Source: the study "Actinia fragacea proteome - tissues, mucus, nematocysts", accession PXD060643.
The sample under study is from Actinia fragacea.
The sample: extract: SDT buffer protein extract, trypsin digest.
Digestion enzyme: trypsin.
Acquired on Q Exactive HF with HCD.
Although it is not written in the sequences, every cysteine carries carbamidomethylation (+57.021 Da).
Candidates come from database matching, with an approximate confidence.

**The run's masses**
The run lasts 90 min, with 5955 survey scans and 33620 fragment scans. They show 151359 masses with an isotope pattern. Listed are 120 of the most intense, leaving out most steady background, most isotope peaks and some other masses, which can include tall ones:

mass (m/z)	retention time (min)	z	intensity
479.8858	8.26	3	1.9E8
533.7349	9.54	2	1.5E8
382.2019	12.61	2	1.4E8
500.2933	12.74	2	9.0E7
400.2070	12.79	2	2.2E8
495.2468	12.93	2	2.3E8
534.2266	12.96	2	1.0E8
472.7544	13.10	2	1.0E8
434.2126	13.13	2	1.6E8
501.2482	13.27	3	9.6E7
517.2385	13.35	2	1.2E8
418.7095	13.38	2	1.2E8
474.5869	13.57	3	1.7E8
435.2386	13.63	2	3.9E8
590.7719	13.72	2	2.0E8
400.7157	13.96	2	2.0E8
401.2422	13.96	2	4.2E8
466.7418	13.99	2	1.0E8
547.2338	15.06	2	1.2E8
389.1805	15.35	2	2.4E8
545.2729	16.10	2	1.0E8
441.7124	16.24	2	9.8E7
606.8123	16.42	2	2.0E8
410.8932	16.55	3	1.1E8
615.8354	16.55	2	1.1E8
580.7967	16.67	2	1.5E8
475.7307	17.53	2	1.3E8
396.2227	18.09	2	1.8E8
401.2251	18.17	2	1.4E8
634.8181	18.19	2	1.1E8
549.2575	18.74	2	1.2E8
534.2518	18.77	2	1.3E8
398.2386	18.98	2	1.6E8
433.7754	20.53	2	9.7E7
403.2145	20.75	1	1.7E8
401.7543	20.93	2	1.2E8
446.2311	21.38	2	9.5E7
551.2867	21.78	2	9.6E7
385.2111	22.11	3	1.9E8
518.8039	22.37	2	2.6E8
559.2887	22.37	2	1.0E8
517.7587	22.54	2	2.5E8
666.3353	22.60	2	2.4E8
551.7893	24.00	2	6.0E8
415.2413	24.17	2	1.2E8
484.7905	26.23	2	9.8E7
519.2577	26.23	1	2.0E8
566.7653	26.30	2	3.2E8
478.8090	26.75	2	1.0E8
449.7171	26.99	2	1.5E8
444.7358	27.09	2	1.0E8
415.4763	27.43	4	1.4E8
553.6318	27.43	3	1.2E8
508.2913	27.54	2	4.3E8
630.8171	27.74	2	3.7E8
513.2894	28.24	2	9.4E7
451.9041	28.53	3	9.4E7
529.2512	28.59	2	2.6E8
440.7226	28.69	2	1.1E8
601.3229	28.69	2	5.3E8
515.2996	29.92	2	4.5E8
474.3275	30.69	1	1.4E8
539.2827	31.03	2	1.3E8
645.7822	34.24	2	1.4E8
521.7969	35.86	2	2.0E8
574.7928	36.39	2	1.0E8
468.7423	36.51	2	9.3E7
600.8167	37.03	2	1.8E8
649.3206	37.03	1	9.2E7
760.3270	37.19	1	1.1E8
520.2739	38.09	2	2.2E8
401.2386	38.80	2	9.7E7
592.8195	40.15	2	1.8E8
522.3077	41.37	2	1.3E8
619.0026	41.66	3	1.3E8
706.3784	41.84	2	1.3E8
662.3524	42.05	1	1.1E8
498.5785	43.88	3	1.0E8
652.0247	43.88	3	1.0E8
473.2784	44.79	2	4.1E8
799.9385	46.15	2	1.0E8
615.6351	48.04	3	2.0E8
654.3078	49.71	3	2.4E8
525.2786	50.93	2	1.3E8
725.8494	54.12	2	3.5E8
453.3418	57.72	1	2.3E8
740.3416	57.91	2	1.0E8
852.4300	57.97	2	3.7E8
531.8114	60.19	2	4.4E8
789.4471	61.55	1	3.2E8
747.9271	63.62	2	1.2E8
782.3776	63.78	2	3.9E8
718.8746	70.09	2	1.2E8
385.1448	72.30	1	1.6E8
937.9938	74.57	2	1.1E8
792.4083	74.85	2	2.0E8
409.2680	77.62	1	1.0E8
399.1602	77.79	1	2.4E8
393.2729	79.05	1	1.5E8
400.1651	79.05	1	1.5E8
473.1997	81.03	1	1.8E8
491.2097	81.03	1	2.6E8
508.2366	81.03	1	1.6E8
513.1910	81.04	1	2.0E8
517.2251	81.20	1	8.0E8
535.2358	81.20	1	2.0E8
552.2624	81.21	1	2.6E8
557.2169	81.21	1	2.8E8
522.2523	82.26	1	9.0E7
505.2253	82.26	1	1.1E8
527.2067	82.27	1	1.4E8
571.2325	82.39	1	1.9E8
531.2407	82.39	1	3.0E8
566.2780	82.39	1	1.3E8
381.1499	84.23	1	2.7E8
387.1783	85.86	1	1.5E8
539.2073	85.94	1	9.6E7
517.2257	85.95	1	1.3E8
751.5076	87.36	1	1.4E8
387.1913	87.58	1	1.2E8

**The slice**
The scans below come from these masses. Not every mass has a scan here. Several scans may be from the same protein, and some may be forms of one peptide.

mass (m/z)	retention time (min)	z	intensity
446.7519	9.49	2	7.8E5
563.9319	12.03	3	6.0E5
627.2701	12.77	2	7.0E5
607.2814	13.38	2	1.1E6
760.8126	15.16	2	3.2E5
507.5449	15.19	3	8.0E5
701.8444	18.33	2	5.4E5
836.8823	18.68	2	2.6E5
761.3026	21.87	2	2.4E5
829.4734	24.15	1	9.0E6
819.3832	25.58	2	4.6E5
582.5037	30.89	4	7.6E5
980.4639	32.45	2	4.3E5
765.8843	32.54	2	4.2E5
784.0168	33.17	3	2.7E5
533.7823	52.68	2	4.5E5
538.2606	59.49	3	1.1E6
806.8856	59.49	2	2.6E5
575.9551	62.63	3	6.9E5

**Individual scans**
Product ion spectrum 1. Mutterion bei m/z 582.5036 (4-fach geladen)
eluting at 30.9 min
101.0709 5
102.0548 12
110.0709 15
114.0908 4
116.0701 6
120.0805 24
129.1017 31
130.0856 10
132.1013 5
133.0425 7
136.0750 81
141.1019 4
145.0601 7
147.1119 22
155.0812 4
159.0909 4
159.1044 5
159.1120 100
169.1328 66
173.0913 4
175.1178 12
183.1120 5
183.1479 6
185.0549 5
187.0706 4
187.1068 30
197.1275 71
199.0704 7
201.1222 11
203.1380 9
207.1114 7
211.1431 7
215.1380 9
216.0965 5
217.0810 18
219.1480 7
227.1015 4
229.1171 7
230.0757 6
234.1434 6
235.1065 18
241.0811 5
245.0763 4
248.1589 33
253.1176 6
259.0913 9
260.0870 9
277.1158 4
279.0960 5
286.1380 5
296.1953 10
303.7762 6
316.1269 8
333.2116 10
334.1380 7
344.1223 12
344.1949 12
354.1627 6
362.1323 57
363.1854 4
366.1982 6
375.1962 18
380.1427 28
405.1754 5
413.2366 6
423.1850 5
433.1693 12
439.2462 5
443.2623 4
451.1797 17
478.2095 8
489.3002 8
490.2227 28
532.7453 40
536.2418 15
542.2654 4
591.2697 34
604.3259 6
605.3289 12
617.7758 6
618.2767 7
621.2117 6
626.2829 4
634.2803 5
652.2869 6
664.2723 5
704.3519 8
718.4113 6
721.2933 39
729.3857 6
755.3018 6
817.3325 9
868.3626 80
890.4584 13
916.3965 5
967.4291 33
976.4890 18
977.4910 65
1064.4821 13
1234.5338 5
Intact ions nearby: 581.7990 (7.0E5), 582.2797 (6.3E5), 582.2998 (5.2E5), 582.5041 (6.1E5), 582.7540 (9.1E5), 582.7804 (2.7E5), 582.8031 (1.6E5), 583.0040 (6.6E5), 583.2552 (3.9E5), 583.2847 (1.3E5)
Fragment matches:
ion	m/z
y1 +R	175.12
y3 +AE	375.20
y4 +D	490.22
y5 +T	591.27
y6 +L	704.35
b2 +LP	211.14
b9^2	536.24
b10 +Y	1234.53
b10^2	617.78
b12^2 +CD	755.30
y8-NH3	916.40
a2	183.15
immonium E	102.05
immonium H	110.07
immonium C(cam)	133.04
immonium Y	136.08
b10^2 isotope	618.28
First choice: LPIHDHDENYCDNLTDAER [0.99]
From: Testin-like isoform X1 (LOC116301239, A0A6P8IH80, Actinia tenebrosa)

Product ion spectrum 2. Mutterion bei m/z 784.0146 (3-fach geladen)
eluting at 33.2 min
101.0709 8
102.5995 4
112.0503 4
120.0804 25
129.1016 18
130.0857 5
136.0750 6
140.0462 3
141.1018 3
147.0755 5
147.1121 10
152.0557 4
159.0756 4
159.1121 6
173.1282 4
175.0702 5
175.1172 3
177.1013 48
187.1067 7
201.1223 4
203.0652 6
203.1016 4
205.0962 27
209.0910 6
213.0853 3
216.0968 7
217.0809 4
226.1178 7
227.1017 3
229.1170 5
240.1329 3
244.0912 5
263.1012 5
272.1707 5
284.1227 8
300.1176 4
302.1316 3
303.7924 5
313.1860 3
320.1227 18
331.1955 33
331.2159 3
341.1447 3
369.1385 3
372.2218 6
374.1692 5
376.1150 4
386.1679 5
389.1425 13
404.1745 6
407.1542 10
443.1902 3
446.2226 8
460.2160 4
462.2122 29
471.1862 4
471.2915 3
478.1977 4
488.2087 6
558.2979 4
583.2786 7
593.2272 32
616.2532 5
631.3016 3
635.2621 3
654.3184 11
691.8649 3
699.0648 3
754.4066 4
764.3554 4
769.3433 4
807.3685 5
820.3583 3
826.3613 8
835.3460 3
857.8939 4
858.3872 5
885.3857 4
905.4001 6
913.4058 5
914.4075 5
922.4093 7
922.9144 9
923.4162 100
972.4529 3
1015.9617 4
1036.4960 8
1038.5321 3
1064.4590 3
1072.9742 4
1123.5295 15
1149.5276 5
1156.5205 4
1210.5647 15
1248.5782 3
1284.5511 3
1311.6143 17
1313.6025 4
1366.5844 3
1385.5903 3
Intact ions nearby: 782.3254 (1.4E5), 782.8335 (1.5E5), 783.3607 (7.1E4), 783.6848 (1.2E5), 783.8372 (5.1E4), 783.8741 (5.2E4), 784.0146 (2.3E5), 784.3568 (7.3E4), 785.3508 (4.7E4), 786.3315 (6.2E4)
Fragment matches:
ion	m/z
y1 +K	147.11
y3 +PS	331.20
y4 +D	446.22
y5 +H	583.28
y6 +A	654.32
y7 +D	769.34
y8 +G	826.36
y9 +P	923.42
y9^2	462.21
y10 +L	1036.50
y11 +S	1123.53
y12 +S	1210.56
y13 +T	1311.61
y16^2 +SSQ	807.37
y17^2 +T	857.89
y18^2 +E	922.41
y21^2 +DSV	1072.97
b2 +GF	205.10
b3 +D	320.12
b4 +S	407.15
b6 +VE	635.26
y1-H2O	129.10
y1-NH3	130.09
y3-H2O	313.19
y9-H2O	905.40
y18-H2O^2	913.41
y21-NH3^2	1064.46
b4-H2O	389.14
b5-H2O	488.21
a2	177.10
SS-CO internal	147.08
SV-CO internal	159.11
SL-CO internal	173.13
SS internal	175.07
SV internal	187.11
SL internal	201.12
DS internal	203.07
DP internal	213.09
SQ internal	216.10
VE internal	229.12
GDA internal	244.09
FD internal	263.10
DSV-H2O internal	284.12
DPS internal	300.12
DSV internal	302.13
PGDA internal	341.14
TSSQ internal	404.17
PGDAHD internal	593.23
immonium Q	101.07
immonium F	120.08
y18^2 isotope	922.91
First choice: GFDSVETSSQTSSLPGDAHDPSK selected as M+1 [0.70] or GFDSVETSSQ(+0.98)TSSLPGDAHDPSK [0.15]
From: Pericentriolar material 1 protein-like isoform X1 (LOC116292407, A0A6P8HI87, Actinia tenebrosa)

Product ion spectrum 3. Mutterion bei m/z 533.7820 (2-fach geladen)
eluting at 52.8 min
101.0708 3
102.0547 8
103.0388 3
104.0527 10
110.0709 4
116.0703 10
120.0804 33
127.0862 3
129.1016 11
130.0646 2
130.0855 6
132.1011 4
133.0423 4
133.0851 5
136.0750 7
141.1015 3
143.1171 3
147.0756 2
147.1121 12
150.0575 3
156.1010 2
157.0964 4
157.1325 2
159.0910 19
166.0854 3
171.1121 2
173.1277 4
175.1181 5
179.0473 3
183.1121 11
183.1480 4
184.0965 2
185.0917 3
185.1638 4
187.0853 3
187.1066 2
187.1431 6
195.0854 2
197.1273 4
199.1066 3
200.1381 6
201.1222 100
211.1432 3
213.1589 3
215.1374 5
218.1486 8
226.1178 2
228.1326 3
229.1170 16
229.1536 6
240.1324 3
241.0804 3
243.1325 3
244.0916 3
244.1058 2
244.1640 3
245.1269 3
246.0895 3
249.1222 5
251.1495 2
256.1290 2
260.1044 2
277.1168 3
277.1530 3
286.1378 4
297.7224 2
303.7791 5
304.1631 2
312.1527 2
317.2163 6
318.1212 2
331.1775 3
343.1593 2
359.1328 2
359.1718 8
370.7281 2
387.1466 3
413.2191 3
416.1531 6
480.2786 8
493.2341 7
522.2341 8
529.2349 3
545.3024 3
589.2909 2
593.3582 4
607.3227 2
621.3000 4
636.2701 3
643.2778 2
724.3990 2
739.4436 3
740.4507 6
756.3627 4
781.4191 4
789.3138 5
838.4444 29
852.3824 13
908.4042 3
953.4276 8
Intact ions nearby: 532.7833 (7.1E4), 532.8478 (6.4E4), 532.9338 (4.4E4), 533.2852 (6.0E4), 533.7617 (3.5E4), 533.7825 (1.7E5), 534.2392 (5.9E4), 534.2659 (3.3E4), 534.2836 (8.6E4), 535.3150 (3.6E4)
Fragment matches:
ion	m/z
y1 +K	147.11
y2 +A	218.15
y3 +V	317.22
y4 +Y	480.28
y5 +L	593.36
y6 +M	724.40
y7 +G	781.42
y8 +G	838.44
b2 +DL	229.12
b3 +G	286.14
b4 +G	343.16
y1-H2O	129.10
y1-NH3	130.09
y2-H2O	200.14
a2	201.12
LGG internal	228.13
GGM internal	246.09
LGGM internal	359.17
immonium M	104.05
immonium Y	136.08
First choice: DLGGMLYVAK [0.99]
From: Testin-like isoform X1 (LOC116301239, A0A6P8IH80, Actinia tenebrosa)

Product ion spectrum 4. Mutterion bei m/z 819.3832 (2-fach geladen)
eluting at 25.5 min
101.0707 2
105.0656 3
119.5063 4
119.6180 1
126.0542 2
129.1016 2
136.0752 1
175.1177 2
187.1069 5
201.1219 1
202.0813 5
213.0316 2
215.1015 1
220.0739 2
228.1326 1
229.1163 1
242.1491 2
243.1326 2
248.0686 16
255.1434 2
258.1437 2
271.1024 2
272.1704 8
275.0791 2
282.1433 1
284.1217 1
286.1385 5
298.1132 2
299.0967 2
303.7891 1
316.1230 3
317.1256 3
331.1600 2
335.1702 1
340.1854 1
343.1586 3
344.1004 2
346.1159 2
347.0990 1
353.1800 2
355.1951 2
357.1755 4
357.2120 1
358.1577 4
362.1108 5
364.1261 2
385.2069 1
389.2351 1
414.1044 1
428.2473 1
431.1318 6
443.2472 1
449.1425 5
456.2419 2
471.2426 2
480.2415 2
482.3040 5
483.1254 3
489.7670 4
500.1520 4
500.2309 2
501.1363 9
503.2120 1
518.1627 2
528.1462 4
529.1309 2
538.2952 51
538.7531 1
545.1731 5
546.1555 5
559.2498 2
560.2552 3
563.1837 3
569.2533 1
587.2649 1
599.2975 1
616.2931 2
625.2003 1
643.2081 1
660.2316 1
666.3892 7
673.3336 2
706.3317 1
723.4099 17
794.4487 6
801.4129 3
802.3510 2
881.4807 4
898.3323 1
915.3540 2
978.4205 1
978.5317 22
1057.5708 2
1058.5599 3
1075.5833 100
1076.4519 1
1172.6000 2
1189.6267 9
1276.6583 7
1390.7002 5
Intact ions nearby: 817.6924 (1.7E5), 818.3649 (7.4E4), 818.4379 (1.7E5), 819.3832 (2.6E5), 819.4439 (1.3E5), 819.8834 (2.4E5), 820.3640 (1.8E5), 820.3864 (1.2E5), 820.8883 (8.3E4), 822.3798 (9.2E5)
Fragment matches:
ion	m/z
y1 +R	175.12
y2 +P	272.17
y4 +PL	482.30
y6 +PS	666.39
y7 +G	723.41
y8 +A	794.45
y9 +S	881.48
y10 +P	978.53
y10^2	489.77
y11 +P	1075.58
y11^2	538.30
y12 +N	1189.63
y13 +S	1276.66
y14 +N	1390.70
b2 +SC	248.07
b3 +N	362.11
b4 +S	449.14
b5 +N	563.18
b6 +P	660.23
b9 +PSA	915.35
y2-NH3	255.14
y11-H2O	1057.57
y11-NH3	1058.56
y12-NH3	1172.60
b3-H2O	344.10
b4-H2O	431.13
b5-H2O	545.17
b5-NH3	546.16
b6-NH3	643.21
b9-NH3	898.33
a2	220.07
NS internal	202.08
CN internal	275.08
PPS internal	282.14
NSN-H2O internal	298.11
NSN internal	316.12
PPSA internal	353.18
First choice: SCNSNPPSAGPSPLPR [0.99]
From: Pericentriolar material 1 protein-like isoform X1 (LOC116292407, A0A6P8HI87, Actinia tenebrosa)

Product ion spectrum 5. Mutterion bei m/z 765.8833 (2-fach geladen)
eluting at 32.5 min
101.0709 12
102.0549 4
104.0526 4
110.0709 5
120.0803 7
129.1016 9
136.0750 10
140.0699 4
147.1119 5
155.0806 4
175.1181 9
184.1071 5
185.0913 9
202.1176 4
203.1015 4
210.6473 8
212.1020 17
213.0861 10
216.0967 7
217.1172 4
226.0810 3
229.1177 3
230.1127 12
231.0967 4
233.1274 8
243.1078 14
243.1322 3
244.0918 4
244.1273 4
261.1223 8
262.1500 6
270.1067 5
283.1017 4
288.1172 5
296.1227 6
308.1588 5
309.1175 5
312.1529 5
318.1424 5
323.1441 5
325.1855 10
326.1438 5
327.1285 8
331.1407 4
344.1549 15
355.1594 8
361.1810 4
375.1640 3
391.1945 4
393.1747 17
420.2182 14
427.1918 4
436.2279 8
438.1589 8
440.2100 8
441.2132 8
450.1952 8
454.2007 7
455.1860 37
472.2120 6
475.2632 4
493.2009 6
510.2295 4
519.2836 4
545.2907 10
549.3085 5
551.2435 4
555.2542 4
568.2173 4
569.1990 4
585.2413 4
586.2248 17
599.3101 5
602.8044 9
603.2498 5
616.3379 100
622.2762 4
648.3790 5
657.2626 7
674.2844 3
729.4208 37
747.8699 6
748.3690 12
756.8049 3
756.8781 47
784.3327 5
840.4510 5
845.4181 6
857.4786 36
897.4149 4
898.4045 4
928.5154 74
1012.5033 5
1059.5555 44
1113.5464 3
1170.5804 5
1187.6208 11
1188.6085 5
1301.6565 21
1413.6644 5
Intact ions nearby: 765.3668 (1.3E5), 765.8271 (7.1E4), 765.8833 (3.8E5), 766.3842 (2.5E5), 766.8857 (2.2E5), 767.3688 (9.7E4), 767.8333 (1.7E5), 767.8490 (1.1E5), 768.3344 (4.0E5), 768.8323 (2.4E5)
Fragment matches:
ion	m/z
y1 +R	175.12
y2 +S	262.15
y4 +GT	420.22
y5 +V	519.28
y6 +P	616.34
y7 +L	729.42
y8 +Q	857.48
y9 +A	928.52
y10 +M	1059.56
y11 +Q	1187.62
y12 +N	1301.66
b2 +QT	230.11
b3 +N	344.15
b4 +Q	472.21
b5 +M	603.25
b6 +A	674.28
y6-NH3	599.31
y8-NH3	840.45
y11-NH3	1170.58
b2-H2O	212.10
b2-NH3	213.09
b3-H2O	326.14
b3-NH3	327.13
b4-H2O	454.20
b4-NH3	455.19
b5-H2O	585.24
b5-NH3	586.22
b6-NH3	657.26
b7-H2O	784.33
b8-H2O	897.41
b8-NH3	898.40
a1	101.07
a2	202.12
p-H2O^2	756.88
TN internal	216.10
NQ internal	243.11
QMA internal	331.14
immonium M	104.05
First choice: QTNQMAQLPVGTSR [0.99]
From: Pericentriolar material 1 protein-like isoform X1 (LOC116292407, A0A6P8HI87, Actinia tenebrosa)

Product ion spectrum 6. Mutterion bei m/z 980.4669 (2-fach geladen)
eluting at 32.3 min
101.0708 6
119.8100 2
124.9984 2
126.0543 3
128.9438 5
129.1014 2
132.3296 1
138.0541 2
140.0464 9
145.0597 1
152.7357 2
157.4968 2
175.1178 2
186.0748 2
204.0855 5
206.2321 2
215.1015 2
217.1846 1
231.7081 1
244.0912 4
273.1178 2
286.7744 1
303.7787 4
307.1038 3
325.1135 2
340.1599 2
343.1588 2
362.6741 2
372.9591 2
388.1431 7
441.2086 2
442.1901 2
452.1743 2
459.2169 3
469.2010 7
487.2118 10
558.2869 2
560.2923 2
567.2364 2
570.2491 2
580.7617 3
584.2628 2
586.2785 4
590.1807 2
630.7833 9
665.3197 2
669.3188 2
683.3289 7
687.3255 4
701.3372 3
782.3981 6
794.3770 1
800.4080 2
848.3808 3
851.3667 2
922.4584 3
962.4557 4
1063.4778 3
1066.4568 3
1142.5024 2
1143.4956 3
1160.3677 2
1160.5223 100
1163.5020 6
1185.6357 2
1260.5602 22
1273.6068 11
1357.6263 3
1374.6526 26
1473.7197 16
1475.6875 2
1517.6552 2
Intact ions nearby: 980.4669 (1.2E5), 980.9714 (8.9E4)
Fragment matches:
ion	m/z
y1 +R	175.12
y8	848.38
y10 +SQ	1063.48
y11 +P	1160.52
y11^2	580.76
y12 +L	1273.61
y13 +T	1374.65
y14 +V	1473.72
b2 +GS	145.06
b3 +Q	273.12
b4 +D	388.14
b5 +V	487.21
b6 +V	586.28
b7 +T	687.33
b8 +L	800.41
y11-H2O	1142.50
y11-NH3	1143.50
y13-NH3	1357.63
b5-H2O	469.20
b7-H2O	669.32
b8-H2O	782.40
a5	459.22
a6	558.29
DV internal	215.10
QD internal	244.09
QDV internal	343.16
immonium Q	101.07
First choice: GSQDVVTLPSQSSAANNER [0.99]
From: Pericentriolar material 1 protein-like isoform X1 (LOC116292407, A0A6P8HI87, Actinia tenebrosa)

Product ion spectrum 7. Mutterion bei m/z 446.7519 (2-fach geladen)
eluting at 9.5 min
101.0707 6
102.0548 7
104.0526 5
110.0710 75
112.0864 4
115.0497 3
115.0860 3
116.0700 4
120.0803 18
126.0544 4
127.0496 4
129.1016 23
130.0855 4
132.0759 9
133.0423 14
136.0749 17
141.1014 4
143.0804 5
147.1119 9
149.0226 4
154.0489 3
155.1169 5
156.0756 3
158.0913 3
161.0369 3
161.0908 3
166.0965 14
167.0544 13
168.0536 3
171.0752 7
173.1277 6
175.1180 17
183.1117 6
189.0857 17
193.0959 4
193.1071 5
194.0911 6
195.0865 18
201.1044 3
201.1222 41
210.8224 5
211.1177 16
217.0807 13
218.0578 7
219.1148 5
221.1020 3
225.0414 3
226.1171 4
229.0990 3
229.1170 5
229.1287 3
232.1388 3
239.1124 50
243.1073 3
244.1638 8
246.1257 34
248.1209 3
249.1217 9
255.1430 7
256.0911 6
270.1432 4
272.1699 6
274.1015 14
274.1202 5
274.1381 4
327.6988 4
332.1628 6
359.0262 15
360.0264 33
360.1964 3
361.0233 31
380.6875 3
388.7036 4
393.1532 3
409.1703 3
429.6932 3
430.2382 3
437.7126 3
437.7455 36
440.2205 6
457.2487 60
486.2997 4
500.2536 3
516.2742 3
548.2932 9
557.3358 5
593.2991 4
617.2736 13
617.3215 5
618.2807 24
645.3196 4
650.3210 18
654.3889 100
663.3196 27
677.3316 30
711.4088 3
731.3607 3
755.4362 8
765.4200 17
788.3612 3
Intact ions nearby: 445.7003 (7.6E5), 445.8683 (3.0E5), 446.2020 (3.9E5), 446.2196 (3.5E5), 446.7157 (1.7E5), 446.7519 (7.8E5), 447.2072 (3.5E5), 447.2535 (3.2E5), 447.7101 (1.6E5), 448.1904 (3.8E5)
Fragment matches:
ion	m/z
y1 +R	175.12
y2 +P	272.17
y4 +TI	486.30
y5 +A	557.34
y6 +P	654.39
y6^2	327.70
y7 +T	755.44
b2 +HT	239.11
y1-NH3	158.09
y2-NH3	255.14
b2-H2O	221.10
a2	211.12
p-H2O^2	437.75
TPA internal	270.14
immonium H	110.07
immonium R-NH3	112.09
First choice: HTPATIPR [0.99]
From: Pericentriolar material 1 protein-like isoform X1 (LOC116292407, A0A6P8HI87, Actinia tenebrosa)

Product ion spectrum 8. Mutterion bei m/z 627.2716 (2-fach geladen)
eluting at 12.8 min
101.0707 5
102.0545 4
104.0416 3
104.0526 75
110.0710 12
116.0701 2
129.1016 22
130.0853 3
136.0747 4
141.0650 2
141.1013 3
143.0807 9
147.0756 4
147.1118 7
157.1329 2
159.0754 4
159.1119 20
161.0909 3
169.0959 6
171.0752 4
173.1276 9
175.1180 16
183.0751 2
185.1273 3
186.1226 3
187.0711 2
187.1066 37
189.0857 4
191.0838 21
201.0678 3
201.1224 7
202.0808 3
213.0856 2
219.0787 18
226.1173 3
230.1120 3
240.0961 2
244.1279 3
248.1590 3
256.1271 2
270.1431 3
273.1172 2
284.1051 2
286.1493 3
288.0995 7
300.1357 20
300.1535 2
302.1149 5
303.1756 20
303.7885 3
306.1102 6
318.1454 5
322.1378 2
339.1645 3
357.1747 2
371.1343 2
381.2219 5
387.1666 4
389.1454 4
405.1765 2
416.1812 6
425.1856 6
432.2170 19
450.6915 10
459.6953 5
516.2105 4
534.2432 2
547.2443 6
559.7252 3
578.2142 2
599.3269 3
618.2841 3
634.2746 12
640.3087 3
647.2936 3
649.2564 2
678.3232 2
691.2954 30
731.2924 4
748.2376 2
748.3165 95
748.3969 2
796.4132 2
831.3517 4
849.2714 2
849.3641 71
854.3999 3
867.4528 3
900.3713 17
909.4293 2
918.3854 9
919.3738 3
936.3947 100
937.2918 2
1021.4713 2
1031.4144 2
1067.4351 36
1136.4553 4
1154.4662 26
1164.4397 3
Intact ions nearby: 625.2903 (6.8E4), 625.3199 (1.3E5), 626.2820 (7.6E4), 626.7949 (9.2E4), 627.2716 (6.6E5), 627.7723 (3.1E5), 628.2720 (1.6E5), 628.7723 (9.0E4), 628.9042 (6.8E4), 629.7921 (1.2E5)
Fragment matches:
ion	m/z
y1 +R	175.12
y2 +Q	303.18
y3 +E	432.22
y4 +D	547.24
y5 +S	634.27
y6 +G	691.30
y7 +G	748.32
y8 +T	849.36
y8^2	425.19
y9 +S	936.39
y10 +M	1067.44
y11 +S	1154.47
b2 +VS	187.11
b3 +M	318.15
b4 +S	405.18
y2-NH3	286.15
y7-NH3	731.29
y8-H2O	831.35
y8-H2O^2	416.18
y9-H2O	918.39
y9-NH3	919.37
y9-H2O^2	459.70
y11-H2O	1136.46
b2-H2O	169.10
b3-H2O	300.14
b4-H2O	387.17
a2	159.11
TG-H2O internal	141.07
TG internal	159.08
ST-CO internal	161.09
ST-H2O internal	171.08
ST internal	189.09
SM-CO internal	191.08
SM-H2O internal	201.07
GGS internal	202.08
SM internal	219.08
SMS-H2O internal	288.10
SMS internal	306.11
immonium Q	101.07
immonium E	102.05
immonium M	104.05
First choice: VSMSTGGSDEQR [0.99]
From: Pericentriolar material 1 protein-like isoform X1 (LOC116292407, A0A6P8HI87, Actinia tenebrosa)

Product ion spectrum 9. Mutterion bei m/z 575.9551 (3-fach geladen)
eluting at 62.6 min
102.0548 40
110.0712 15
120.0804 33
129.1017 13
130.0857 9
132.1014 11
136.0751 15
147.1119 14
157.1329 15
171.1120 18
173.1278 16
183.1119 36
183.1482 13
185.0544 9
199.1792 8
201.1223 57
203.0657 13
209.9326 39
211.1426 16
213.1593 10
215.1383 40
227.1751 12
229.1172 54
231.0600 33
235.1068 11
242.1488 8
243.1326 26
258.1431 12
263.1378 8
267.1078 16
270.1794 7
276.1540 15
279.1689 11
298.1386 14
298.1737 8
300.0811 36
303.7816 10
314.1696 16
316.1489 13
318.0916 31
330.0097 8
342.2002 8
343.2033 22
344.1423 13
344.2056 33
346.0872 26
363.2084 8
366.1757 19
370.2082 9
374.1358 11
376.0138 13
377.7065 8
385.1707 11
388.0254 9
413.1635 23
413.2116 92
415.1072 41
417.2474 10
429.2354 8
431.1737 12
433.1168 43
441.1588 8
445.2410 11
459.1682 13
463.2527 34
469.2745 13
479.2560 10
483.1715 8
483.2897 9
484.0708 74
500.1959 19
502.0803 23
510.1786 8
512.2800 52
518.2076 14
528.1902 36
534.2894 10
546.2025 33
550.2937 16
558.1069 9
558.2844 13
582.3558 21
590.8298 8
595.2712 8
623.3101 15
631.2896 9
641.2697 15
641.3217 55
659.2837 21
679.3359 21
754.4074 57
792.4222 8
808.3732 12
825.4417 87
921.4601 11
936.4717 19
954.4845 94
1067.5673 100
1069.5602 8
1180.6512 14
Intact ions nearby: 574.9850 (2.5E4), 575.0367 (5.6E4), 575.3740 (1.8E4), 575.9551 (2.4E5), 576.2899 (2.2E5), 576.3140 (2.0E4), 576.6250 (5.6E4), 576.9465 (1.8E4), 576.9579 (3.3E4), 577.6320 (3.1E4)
Fragment matches:
ion	m/z
y1 +K	147.11
y2 +E	276.15
y3 +H	413.21
y4 +V	512.28
y5 +E	641.32
y6 +L	754.41
y6^2	377.71
y7 +A	825.44
y8 +E	954.48
y9 +L	1067.57
y9^2	534.29
y10 +I	1180.65
y10^2	590.83
b2 +LD	229.12
b3 +D	344.14
b4 +D	459.17
b5 +S	546.20
b6 +I	659.28
y1-H2O	129.10
y1-NH3	130.09
y2-H2O	258.14
y5-H2O	623.31
y8-H2O	936.47
b4-H2O	441.16
b5-H2O	528.19
b6-H2O	641.27
a2	201.12
a3	316.15
a4	431.17
a5	518.21
a6	631.29
DS-H2O internal	185.05
IL-CO internal	199.18
DS internal	203.07
LE-CO internal	215.14
IL internal	227.18
DD internal	231.06
LE internal	243.13
HE internal	267.11
DDS-H2O internal	300.08
LEA internal	314.17
DDS internal	318.09
LEV internal	342.20
DDD internal	346.09
EVH internal	366.18
DSIL internal	429.24
DDDS internal	433.12
LEVH internal	479.26
immonium E	102.05
immonium H	110.07
First choice: LDDDSILEALEVHEK [0.99]
From: Pericentriolar material 1 protein-like isoform X1 (LOC116292407, A0A6P8HI87, Actinia tenebrosa)

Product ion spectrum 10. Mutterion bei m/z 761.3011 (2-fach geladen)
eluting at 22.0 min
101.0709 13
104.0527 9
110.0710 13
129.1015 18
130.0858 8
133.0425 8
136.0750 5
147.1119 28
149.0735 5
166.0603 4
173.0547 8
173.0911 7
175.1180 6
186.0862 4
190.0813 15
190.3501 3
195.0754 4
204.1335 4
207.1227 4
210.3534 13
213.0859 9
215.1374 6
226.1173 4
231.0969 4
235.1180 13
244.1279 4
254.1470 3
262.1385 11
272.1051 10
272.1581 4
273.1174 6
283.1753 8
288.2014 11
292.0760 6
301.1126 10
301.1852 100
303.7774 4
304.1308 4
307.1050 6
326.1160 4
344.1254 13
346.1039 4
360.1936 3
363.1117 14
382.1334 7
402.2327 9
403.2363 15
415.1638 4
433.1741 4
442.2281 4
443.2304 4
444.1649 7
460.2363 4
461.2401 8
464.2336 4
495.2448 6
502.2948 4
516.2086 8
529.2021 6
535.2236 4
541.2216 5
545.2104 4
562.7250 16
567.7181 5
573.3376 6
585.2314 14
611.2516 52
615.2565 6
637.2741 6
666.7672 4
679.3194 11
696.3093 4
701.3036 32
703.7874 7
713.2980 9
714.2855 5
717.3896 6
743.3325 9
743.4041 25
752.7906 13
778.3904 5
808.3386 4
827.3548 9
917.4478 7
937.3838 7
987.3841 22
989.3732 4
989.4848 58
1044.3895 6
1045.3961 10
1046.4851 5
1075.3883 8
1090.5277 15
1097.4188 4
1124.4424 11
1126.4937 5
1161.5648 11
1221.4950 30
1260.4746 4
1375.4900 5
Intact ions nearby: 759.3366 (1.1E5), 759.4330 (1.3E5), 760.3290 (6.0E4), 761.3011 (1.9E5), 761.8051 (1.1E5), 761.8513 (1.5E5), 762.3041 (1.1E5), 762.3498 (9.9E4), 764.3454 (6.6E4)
Fragment matches:
ion	m/z
y1 +K	147.11
y2 +D	262.14
y4 +CY	585.23
y6 +LE	827.35
y7 +C	987.38
y8 +H	1124.44
y8^2	562.73
y9 +P	1221.50
y9^2	611.25
y11^2 +GQ	703.79
b2 +N(+0.98)G	173.05
b3 +Q	301.11
b5 +PH	535.22
b7 +CL	808.34
b8 +E	937.38
b10 +CY	1260.47
b11 +D	1375.49
y1-H2O	129.10
y1-NH3	130.09
y2-H2O	244.13
y10-NH3^2	666.77
a3	273.12
p-NH3^2	752.79
PHCLE internal	637.27
immonium Q	101.07
immonium H	110.07
immonium C(cam)	133.04
immonium Y	136.08
First choice: N(+0.98)GQPHCLECYDK [0.90]
From: Testin-like isoform X1 (LOC116301239, A0A6P8IH80, Actinia tenebrosa)

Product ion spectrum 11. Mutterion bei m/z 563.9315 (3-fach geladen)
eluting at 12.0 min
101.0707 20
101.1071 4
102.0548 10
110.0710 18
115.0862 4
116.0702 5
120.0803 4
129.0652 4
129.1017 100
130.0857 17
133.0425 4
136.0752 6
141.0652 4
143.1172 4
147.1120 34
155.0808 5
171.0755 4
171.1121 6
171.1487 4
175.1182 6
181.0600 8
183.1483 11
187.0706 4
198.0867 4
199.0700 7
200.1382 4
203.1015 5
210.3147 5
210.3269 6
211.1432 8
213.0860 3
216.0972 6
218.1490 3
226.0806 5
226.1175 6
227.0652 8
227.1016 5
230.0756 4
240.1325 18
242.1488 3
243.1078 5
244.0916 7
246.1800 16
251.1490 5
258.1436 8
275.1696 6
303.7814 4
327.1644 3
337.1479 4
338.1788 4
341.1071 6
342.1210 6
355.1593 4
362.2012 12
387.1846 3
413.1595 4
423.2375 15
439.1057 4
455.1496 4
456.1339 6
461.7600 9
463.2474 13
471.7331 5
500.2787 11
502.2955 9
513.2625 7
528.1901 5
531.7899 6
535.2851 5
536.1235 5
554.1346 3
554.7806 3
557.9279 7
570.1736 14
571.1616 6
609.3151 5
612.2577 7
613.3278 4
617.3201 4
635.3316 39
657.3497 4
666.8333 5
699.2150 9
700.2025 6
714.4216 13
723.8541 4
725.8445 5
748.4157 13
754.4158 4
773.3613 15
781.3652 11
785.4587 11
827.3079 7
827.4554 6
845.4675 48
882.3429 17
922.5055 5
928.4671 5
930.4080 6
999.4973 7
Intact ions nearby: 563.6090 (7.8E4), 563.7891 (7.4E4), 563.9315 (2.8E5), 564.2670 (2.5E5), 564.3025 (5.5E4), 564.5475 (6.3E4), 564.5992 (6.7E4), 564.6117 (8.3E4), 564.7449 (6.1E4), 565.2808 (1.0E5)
Fragment matches:
ion	m/z
y1 +K	147.11
y2 +Q	275.17
y3 +S	362.20
y4 +T	463.25
y6 +AT	635.33
y7 +L	748.42
y8 +P	845.47
y8^2	423.24
y11^2 +DEK	609.32
y12^2 +D	666.83
y13^2 +N	723.85
y14^2 +D	781.37
b2 +QD	244.09
y1-H2O	129.10
y1-NH3	130.09
y2-NH3	258.14
y6-H2O	617.32
y8-H2O	827.46
b2-H2O	226.08
b2-NH3	227.07
b3-NH3	341.11
b4-H2O	455.15
b4-NH3	456.13
b5-H2O	570.17
b5-NH3	571.16
b6-H2O	699.22
b6-NH3	700.20
b7-H2O	827.31
a1	101.07
a2	216.10
p-H2O^3	557.93
immonium K	101.11
immonium E	102.05
First choice: QDNDDEKPLATTSQK [0.99]
From: Pericentriolar material 1 protein-like isoform X1 (LOC116292407, A0A6P8HI87, Actinia tenebrosa)

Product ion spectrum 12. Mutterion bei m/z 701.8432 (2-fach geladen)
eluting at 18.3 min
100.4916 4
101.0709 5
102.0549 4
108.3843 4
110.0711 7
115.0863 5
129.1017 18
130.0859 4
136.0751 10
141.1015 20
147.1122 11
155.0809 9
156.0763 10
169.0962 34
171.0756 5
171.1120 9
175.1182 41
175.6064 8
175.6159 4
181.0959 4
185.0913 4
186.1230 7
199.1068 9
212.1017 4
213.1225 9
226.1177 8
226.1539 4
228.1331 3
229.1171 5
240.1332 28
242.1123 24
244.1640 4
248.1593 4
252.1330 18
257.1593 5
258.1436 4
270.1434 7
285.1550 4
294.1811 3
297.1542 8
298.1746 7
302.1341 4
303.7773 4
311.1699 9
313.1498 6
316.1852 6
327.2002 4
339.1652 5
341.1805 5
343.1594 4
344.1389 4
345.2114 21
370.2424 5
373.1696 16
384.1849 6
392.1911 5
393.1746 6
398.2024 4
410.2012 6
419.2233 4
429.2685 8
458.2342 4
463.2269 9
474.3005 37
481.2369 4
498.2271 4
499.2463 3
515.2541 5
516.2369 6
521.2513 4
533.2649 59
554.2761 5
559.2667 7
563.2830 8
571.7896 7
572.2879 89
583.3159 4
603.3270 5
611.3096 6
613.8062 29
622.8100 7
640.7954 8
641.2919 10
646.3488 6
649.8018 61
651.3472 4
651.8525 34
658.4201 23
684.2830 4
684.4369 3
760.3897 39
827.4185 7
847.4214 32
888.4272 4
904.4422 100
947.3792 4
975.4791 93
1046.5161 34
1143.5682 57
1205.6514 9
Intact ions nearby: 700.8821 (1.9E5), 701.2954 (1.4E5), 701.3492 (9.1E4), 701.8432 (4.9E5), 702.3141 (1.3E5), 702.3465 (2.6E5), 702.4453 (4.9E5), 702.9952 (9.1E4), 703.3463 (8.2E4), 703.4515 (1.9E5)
Fragment matches:
ion	m/z
y1 +R	175.12
y5	533.26
y6 +L	646.35
y8 +GG	760.39
y9 +S	847.42
y10 +G	904.44
y11 +A	975.48
y12 +A	1046.52
y13 +P	1143.57
y13^2	572.29
y14^2 +T	622.81
b6	499.25
y5-H2O	515.25
y5-NH3	516.24
y13-H2O^2	563.28
y14-H2O^2	613.81
b3-H2O	242.11
b4-H2O	339.17
b5-H2O	410.20
b6-H2O	481.24
PA-CO internal	141.10
PA internal	169.10
GL internal	171.11
TP-H2O internal	181.10
PS internal	185.09
TP internal	199.11
GGL internal	228.13
PAA internal	240.13
TPA-H2O internal	252.13
TPA internal	270.14
PAAG internal	297.15
LPS internal	298.17
TPAA internal	341.18
PAAGS internal	384.18
First choice: ASTPAAGSGGLPSSSR [0.90]
From: Pericentriolar material 1 protein-like isoform X1 (LOC116292407, A0A6P8HI87, Actinia tenebrosa)

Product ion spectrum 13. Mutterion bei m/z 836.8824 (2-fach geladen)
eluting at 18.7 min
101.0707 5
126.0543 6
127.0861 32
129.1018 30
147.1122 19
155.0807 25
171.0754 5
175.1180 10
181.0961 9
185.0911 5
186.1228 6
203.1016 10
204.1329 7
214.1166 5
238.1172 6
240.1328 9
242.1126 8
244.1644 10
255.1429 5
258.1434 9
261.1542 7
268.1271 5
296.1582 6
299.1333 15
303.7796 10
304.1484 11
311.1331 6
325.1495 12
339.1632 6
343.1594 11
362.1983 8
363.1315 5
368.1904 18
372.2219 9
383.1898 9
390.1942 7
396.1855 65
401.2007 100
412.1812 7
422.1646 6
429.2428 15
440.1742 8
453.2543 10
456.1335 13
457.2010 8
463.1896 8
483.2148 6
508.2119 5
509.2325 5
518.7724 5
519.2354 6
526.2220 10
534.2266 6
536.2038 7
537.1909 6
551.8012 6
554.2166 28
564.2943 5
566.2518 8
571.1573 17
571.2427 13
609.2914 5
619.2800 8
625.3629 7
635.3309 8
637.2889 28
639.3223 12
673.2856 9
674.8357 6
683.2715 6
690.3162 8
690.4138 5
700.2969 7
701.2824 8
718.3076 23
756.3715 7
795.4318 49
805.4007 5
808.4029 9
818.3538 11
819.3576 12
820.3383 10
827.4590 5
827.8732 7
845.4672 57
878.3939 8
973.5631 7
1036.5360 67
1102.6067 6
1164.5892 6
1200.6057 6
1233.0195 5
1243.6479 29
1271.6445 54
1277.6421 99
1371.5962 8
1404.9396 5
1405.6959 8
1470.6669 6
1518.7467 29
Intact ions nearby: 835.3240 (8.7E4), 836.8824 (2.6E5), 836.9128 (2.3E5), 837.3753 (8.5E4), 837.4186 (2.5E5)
Compared with scan 11, this peptide measures about 17.02 Da lighter. Shared peaks include scan 11's y1, y3, y6 and y8.
Fragment matches:
ion	m/z
y1 +K	147.11
y3 +SQ	362.20
y5 +TT	564.29
y6 +A	635.33
y8 +PL	845.47
y9 +K	973.56
y10 +E	1102.61
y10^2	551.80
b4	456.13
b5 +D	571.16
y1-H2O	129.10
y2-NH3	258.14
y8-H2O	827.46
y11-NH3	1200.61
p-H2O^2	827.87
immonium Q	101.07
First choice: (-17.03)-QDNDDEKPLATTSQK [0.90]
From: Pericentriolar material 1 protein-like isoform X1 (LOC116292407, A0A6P8HI87, Actinia tenebrosa)

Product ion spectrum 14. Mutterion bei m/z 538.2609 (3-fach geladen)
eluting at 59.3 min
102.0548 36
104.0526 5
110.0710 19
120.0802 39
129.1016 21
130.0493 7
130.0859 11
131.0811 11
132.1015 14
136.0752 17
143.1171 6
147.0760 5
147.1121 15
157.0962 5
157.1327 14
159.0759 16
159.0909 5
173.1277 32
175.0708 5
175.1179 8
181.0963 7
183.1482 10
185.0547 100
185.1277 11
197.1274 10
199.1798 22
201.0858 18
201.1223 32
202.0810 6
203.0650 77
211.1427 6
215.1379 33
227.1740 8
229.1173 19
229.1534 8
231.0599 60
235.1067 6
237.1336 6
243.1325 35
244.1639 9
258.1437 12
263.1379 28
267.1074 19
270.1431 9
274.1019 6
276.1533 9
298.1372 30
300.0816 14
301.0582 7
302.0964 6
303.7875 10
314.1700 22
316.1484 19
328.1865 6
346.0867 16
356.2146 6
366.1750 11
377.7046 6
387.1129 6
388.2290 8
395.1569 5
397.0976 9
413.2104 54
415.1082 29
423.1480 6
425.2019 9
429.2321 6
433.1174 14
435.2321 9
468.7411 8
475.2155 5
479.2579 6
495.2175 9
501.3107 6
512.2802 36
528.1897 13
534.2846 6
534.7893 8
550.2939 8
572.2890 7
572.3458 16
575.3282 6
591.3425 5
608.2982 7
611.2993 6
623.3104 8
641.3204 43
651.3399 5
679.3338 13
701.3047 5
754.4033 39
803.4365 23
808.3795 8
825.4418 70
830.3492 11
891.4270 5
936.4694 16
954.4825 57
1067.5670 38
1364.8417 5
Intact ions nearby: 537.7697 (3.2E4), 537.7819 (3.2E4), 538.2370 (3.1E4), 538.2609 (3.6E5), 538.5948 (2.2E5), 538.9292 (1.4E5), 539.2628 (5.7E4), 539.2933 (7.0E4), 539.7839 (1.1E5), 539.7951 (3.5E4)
Relative to scan 9, this peptide measures about 113.08 Da lighter. The peaks in common include that scan's y4, y5, y6, y6^2, y7, y8, y9 and y9^2. Moved by the same mass: that scan's b3 to 231.06 (b2 here), b4 to 346.09 (b3 here), b5 to 433.12 (b4 here).
Fragment matches:
ion	m/z
y1 +K	147.11
y2 +E	276.15
y3 +H	413.21
y4 +V	512.28
y5 +E	641.32
y6 +L	754.40
y6^2	377.70
y7 +A	825.44
y8 +E	954.48
y9 +L	1067.57
y9^2	534.28
b2 +DD	231.06
b3 +D	346.09
b4 +S	433.12
y1-H2O	129.10
y1-NH3	130.09
y2-H2O	258.14
y5-H2O	623.31
y8-H2O	936.47
y8-H2O^2	468.74
b4-H2O	415.11
b5-H2O	528.19
a2	203.07
DSI-H2O internal	298.14
LEA internal	314.17
DSI internal	316.15
ILE internal	356.21
EVH internal	366.18
DSIL internal	429.23
LEVH internal	479.26
EVHE internal	495.22
immonium E	102.05
immonium H	110.07
First choice: DDDSILEALEVHEK [0.99]
From: Pericentriolar material 1 protein-like isoform X1 (LOC116292407, A0A6P8HI87, Actinia tenebrosa)

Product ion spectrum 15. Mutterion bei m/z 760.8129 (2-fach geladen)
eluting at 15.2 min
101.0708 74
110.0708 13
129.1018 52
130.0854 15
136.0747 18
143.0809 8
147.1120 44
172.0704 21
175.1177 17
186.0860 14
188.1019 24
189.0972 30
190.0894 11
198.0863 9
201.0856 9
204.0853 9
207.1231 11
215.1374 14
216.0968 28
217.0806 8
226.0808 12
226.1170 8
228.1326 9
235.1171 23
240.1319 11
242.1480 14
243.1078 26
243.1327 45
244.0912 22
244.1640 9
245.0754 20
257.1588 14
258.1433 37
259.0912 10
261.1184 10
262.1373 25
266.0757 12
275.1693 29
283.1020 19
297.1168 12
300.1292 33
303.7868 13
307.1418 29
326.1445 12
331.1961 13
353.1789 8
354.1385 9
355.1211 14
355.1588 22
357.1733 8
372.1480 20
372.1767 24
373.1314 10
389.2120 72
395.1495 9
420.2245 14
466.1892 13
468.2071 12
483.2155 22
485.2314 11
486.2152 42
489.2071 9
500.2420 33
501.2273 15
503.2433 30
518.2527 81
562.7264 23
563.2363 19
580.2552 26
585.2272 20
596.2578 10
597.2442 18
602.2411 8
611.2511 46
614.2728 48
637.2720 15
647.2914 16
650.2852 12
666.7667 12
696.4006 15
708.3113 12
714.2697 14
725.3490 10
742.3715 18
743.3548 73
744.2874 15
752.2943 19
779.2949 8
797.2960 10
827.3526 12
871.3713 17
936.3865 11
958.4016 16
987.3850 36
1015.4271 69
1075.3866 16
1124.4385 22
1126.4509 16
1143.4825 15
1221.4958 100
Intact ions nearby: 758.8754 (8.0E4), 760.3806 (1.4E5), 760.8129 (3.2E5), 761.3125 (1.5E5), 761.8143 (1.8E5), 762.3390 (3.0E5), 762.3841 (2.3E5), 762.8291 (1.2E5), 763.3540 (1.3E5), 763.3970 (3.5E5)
Compared with scan 10, this peptide measures about 0.98 Da lighter. Shared peaks include scan 10's y2, y4, y6, y7, y8, y8^2, y9 and y9^2. Shifted by that mass: that scan's b3 to 300.13, b8 to 936.39.
Fragment matches:
ion	m/z
y1 +K	147.11
y2 +D	262.14
y4 +CY	585.23
y5 +E	714.27
y6 +L	827.35
y7 +C	987.39
y8 +H	1124.44
y8^2	562.73
y9 +P	1221.50
y9^2	611.25
b2 +NG	172.07
b3 +Q	300.13
b8	936.39
y1-H2O	129.10
y1-NH3	130.09
y9-H2O^2	602.24
y10-NH3^2	666.77
b3-NH3	283.10
p-NH3^2	752.29
PHC internal	395.15
PHCLE internal	637.27
PHCLEC internal	797.30
immonium Q	101.07
immonium H	110.07
immonium Y	136.07
First choice: NGQPHCLECYDK [0.99]
From: Testin-like isoform X1 (LOC116301239, A0A6P8IH80, Actinia tenebrosa)

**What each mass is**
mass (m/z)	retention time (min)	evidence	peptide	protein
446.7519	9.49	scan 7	HTPATIPR	Pericentriolar material 1 protein-like isoform X1 (A0A6P8HI87)
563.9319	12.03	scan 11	QDNDDEKPLATTSQK	Pericentriolar material 1 protein-like isoform X1 (A0A6P8HI87)
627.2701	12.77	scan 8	VSMSTGGSDEQR	Pericentriolar material 1 protein-like isoform X1 (A0A6P8HI87)
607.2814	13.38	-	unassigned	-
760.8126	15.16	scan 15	NGQPHCLECYDK	Testin-like isoform X1 (A0A6P8IH80)
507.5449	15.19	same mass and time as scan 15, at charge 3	NGQPHCLECYDK	Testin-like isoform X1 (A0A6P8IH80)
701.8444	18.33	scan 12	ASTPAAGSGGLPSSSR	Pericentriolar material 1 protein-like isoform X1 (A0A6P8HI87)
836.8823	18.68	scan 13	(-17.03)-QDNDDEKPLATTSQK	Pericentriolar material 1 protein-like isoform X1 (A0A6P8HI87)
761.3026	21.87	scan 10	N(+0.98)GQPHCLECYDK	Testin-like isoform X1 (A0A6P8IH80)
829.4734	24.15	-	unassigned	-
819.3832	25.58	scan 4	SCNSNPPSAGPSPLPR	Pericentriolar material 1 protein-like isoform X1 (A0A6P8HI87)
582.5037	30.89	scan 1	LPIHDHDENYCDNLTDAER	Testin-like isoform X1 (A0A6P8IH80)
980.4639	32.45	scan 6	GSQDVVTLPSQSSAANNER	Pericentriolar material 1 protein-like isoform X1 (A0A6P8HI87)
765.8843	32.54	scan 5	QTNQMAQLPVGTSR	Pericentriolar material 1 protein-like isoform X1 (A0A6P8HI87)
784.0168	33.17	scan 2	GFDSVETSSQTSSLPGDAHDPSK selected as M+1 (uncertain)	Pericentriolar material 1 protein-like isoform X1 (A0A6P8HI87)
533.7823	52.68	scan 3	DLGGMLYVAK	Testin-like isoform X1 (A0A6P8IH80)
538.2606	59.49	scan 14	DDDSILEALEVHEK	Pericentriolar material 1 protein-like isoform X1 (A0A6P8HI87)
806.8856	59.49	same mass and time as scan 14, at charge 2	DDDSILEALEVHEK	Pericentriolar material 1 protein-like isoform X1 (A0A6P8HI87)
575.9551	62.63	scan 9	LDDDSILEALEVHEK	Pericentriolar material 1 protein-like isoform X1 (A0A6P8HI87)

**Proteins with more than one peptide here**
- Scans 1, 3, 10 and 15: 3 peptides of Testin-like isoform X1 (LOC116301239, A0A6P8IH80, Actinia tenebrosa). These scans cover residues 155-173 and 303-324 of its 393 residues.
- Scans 2, 4, 5, 6, 7, 8, 9, 11, 12, 13 and 14: 10 peptides of Pericentriolar material 1 protein-like isoform X1 (LOC116292407, A0A6P8HI87, Actinia tenebrosa). These scans cover residues 116-123, 161-179, 241-252, 535-564, 672-685, 1297-1312, 1470-1485 and 1553-1575 of its 2258 residues.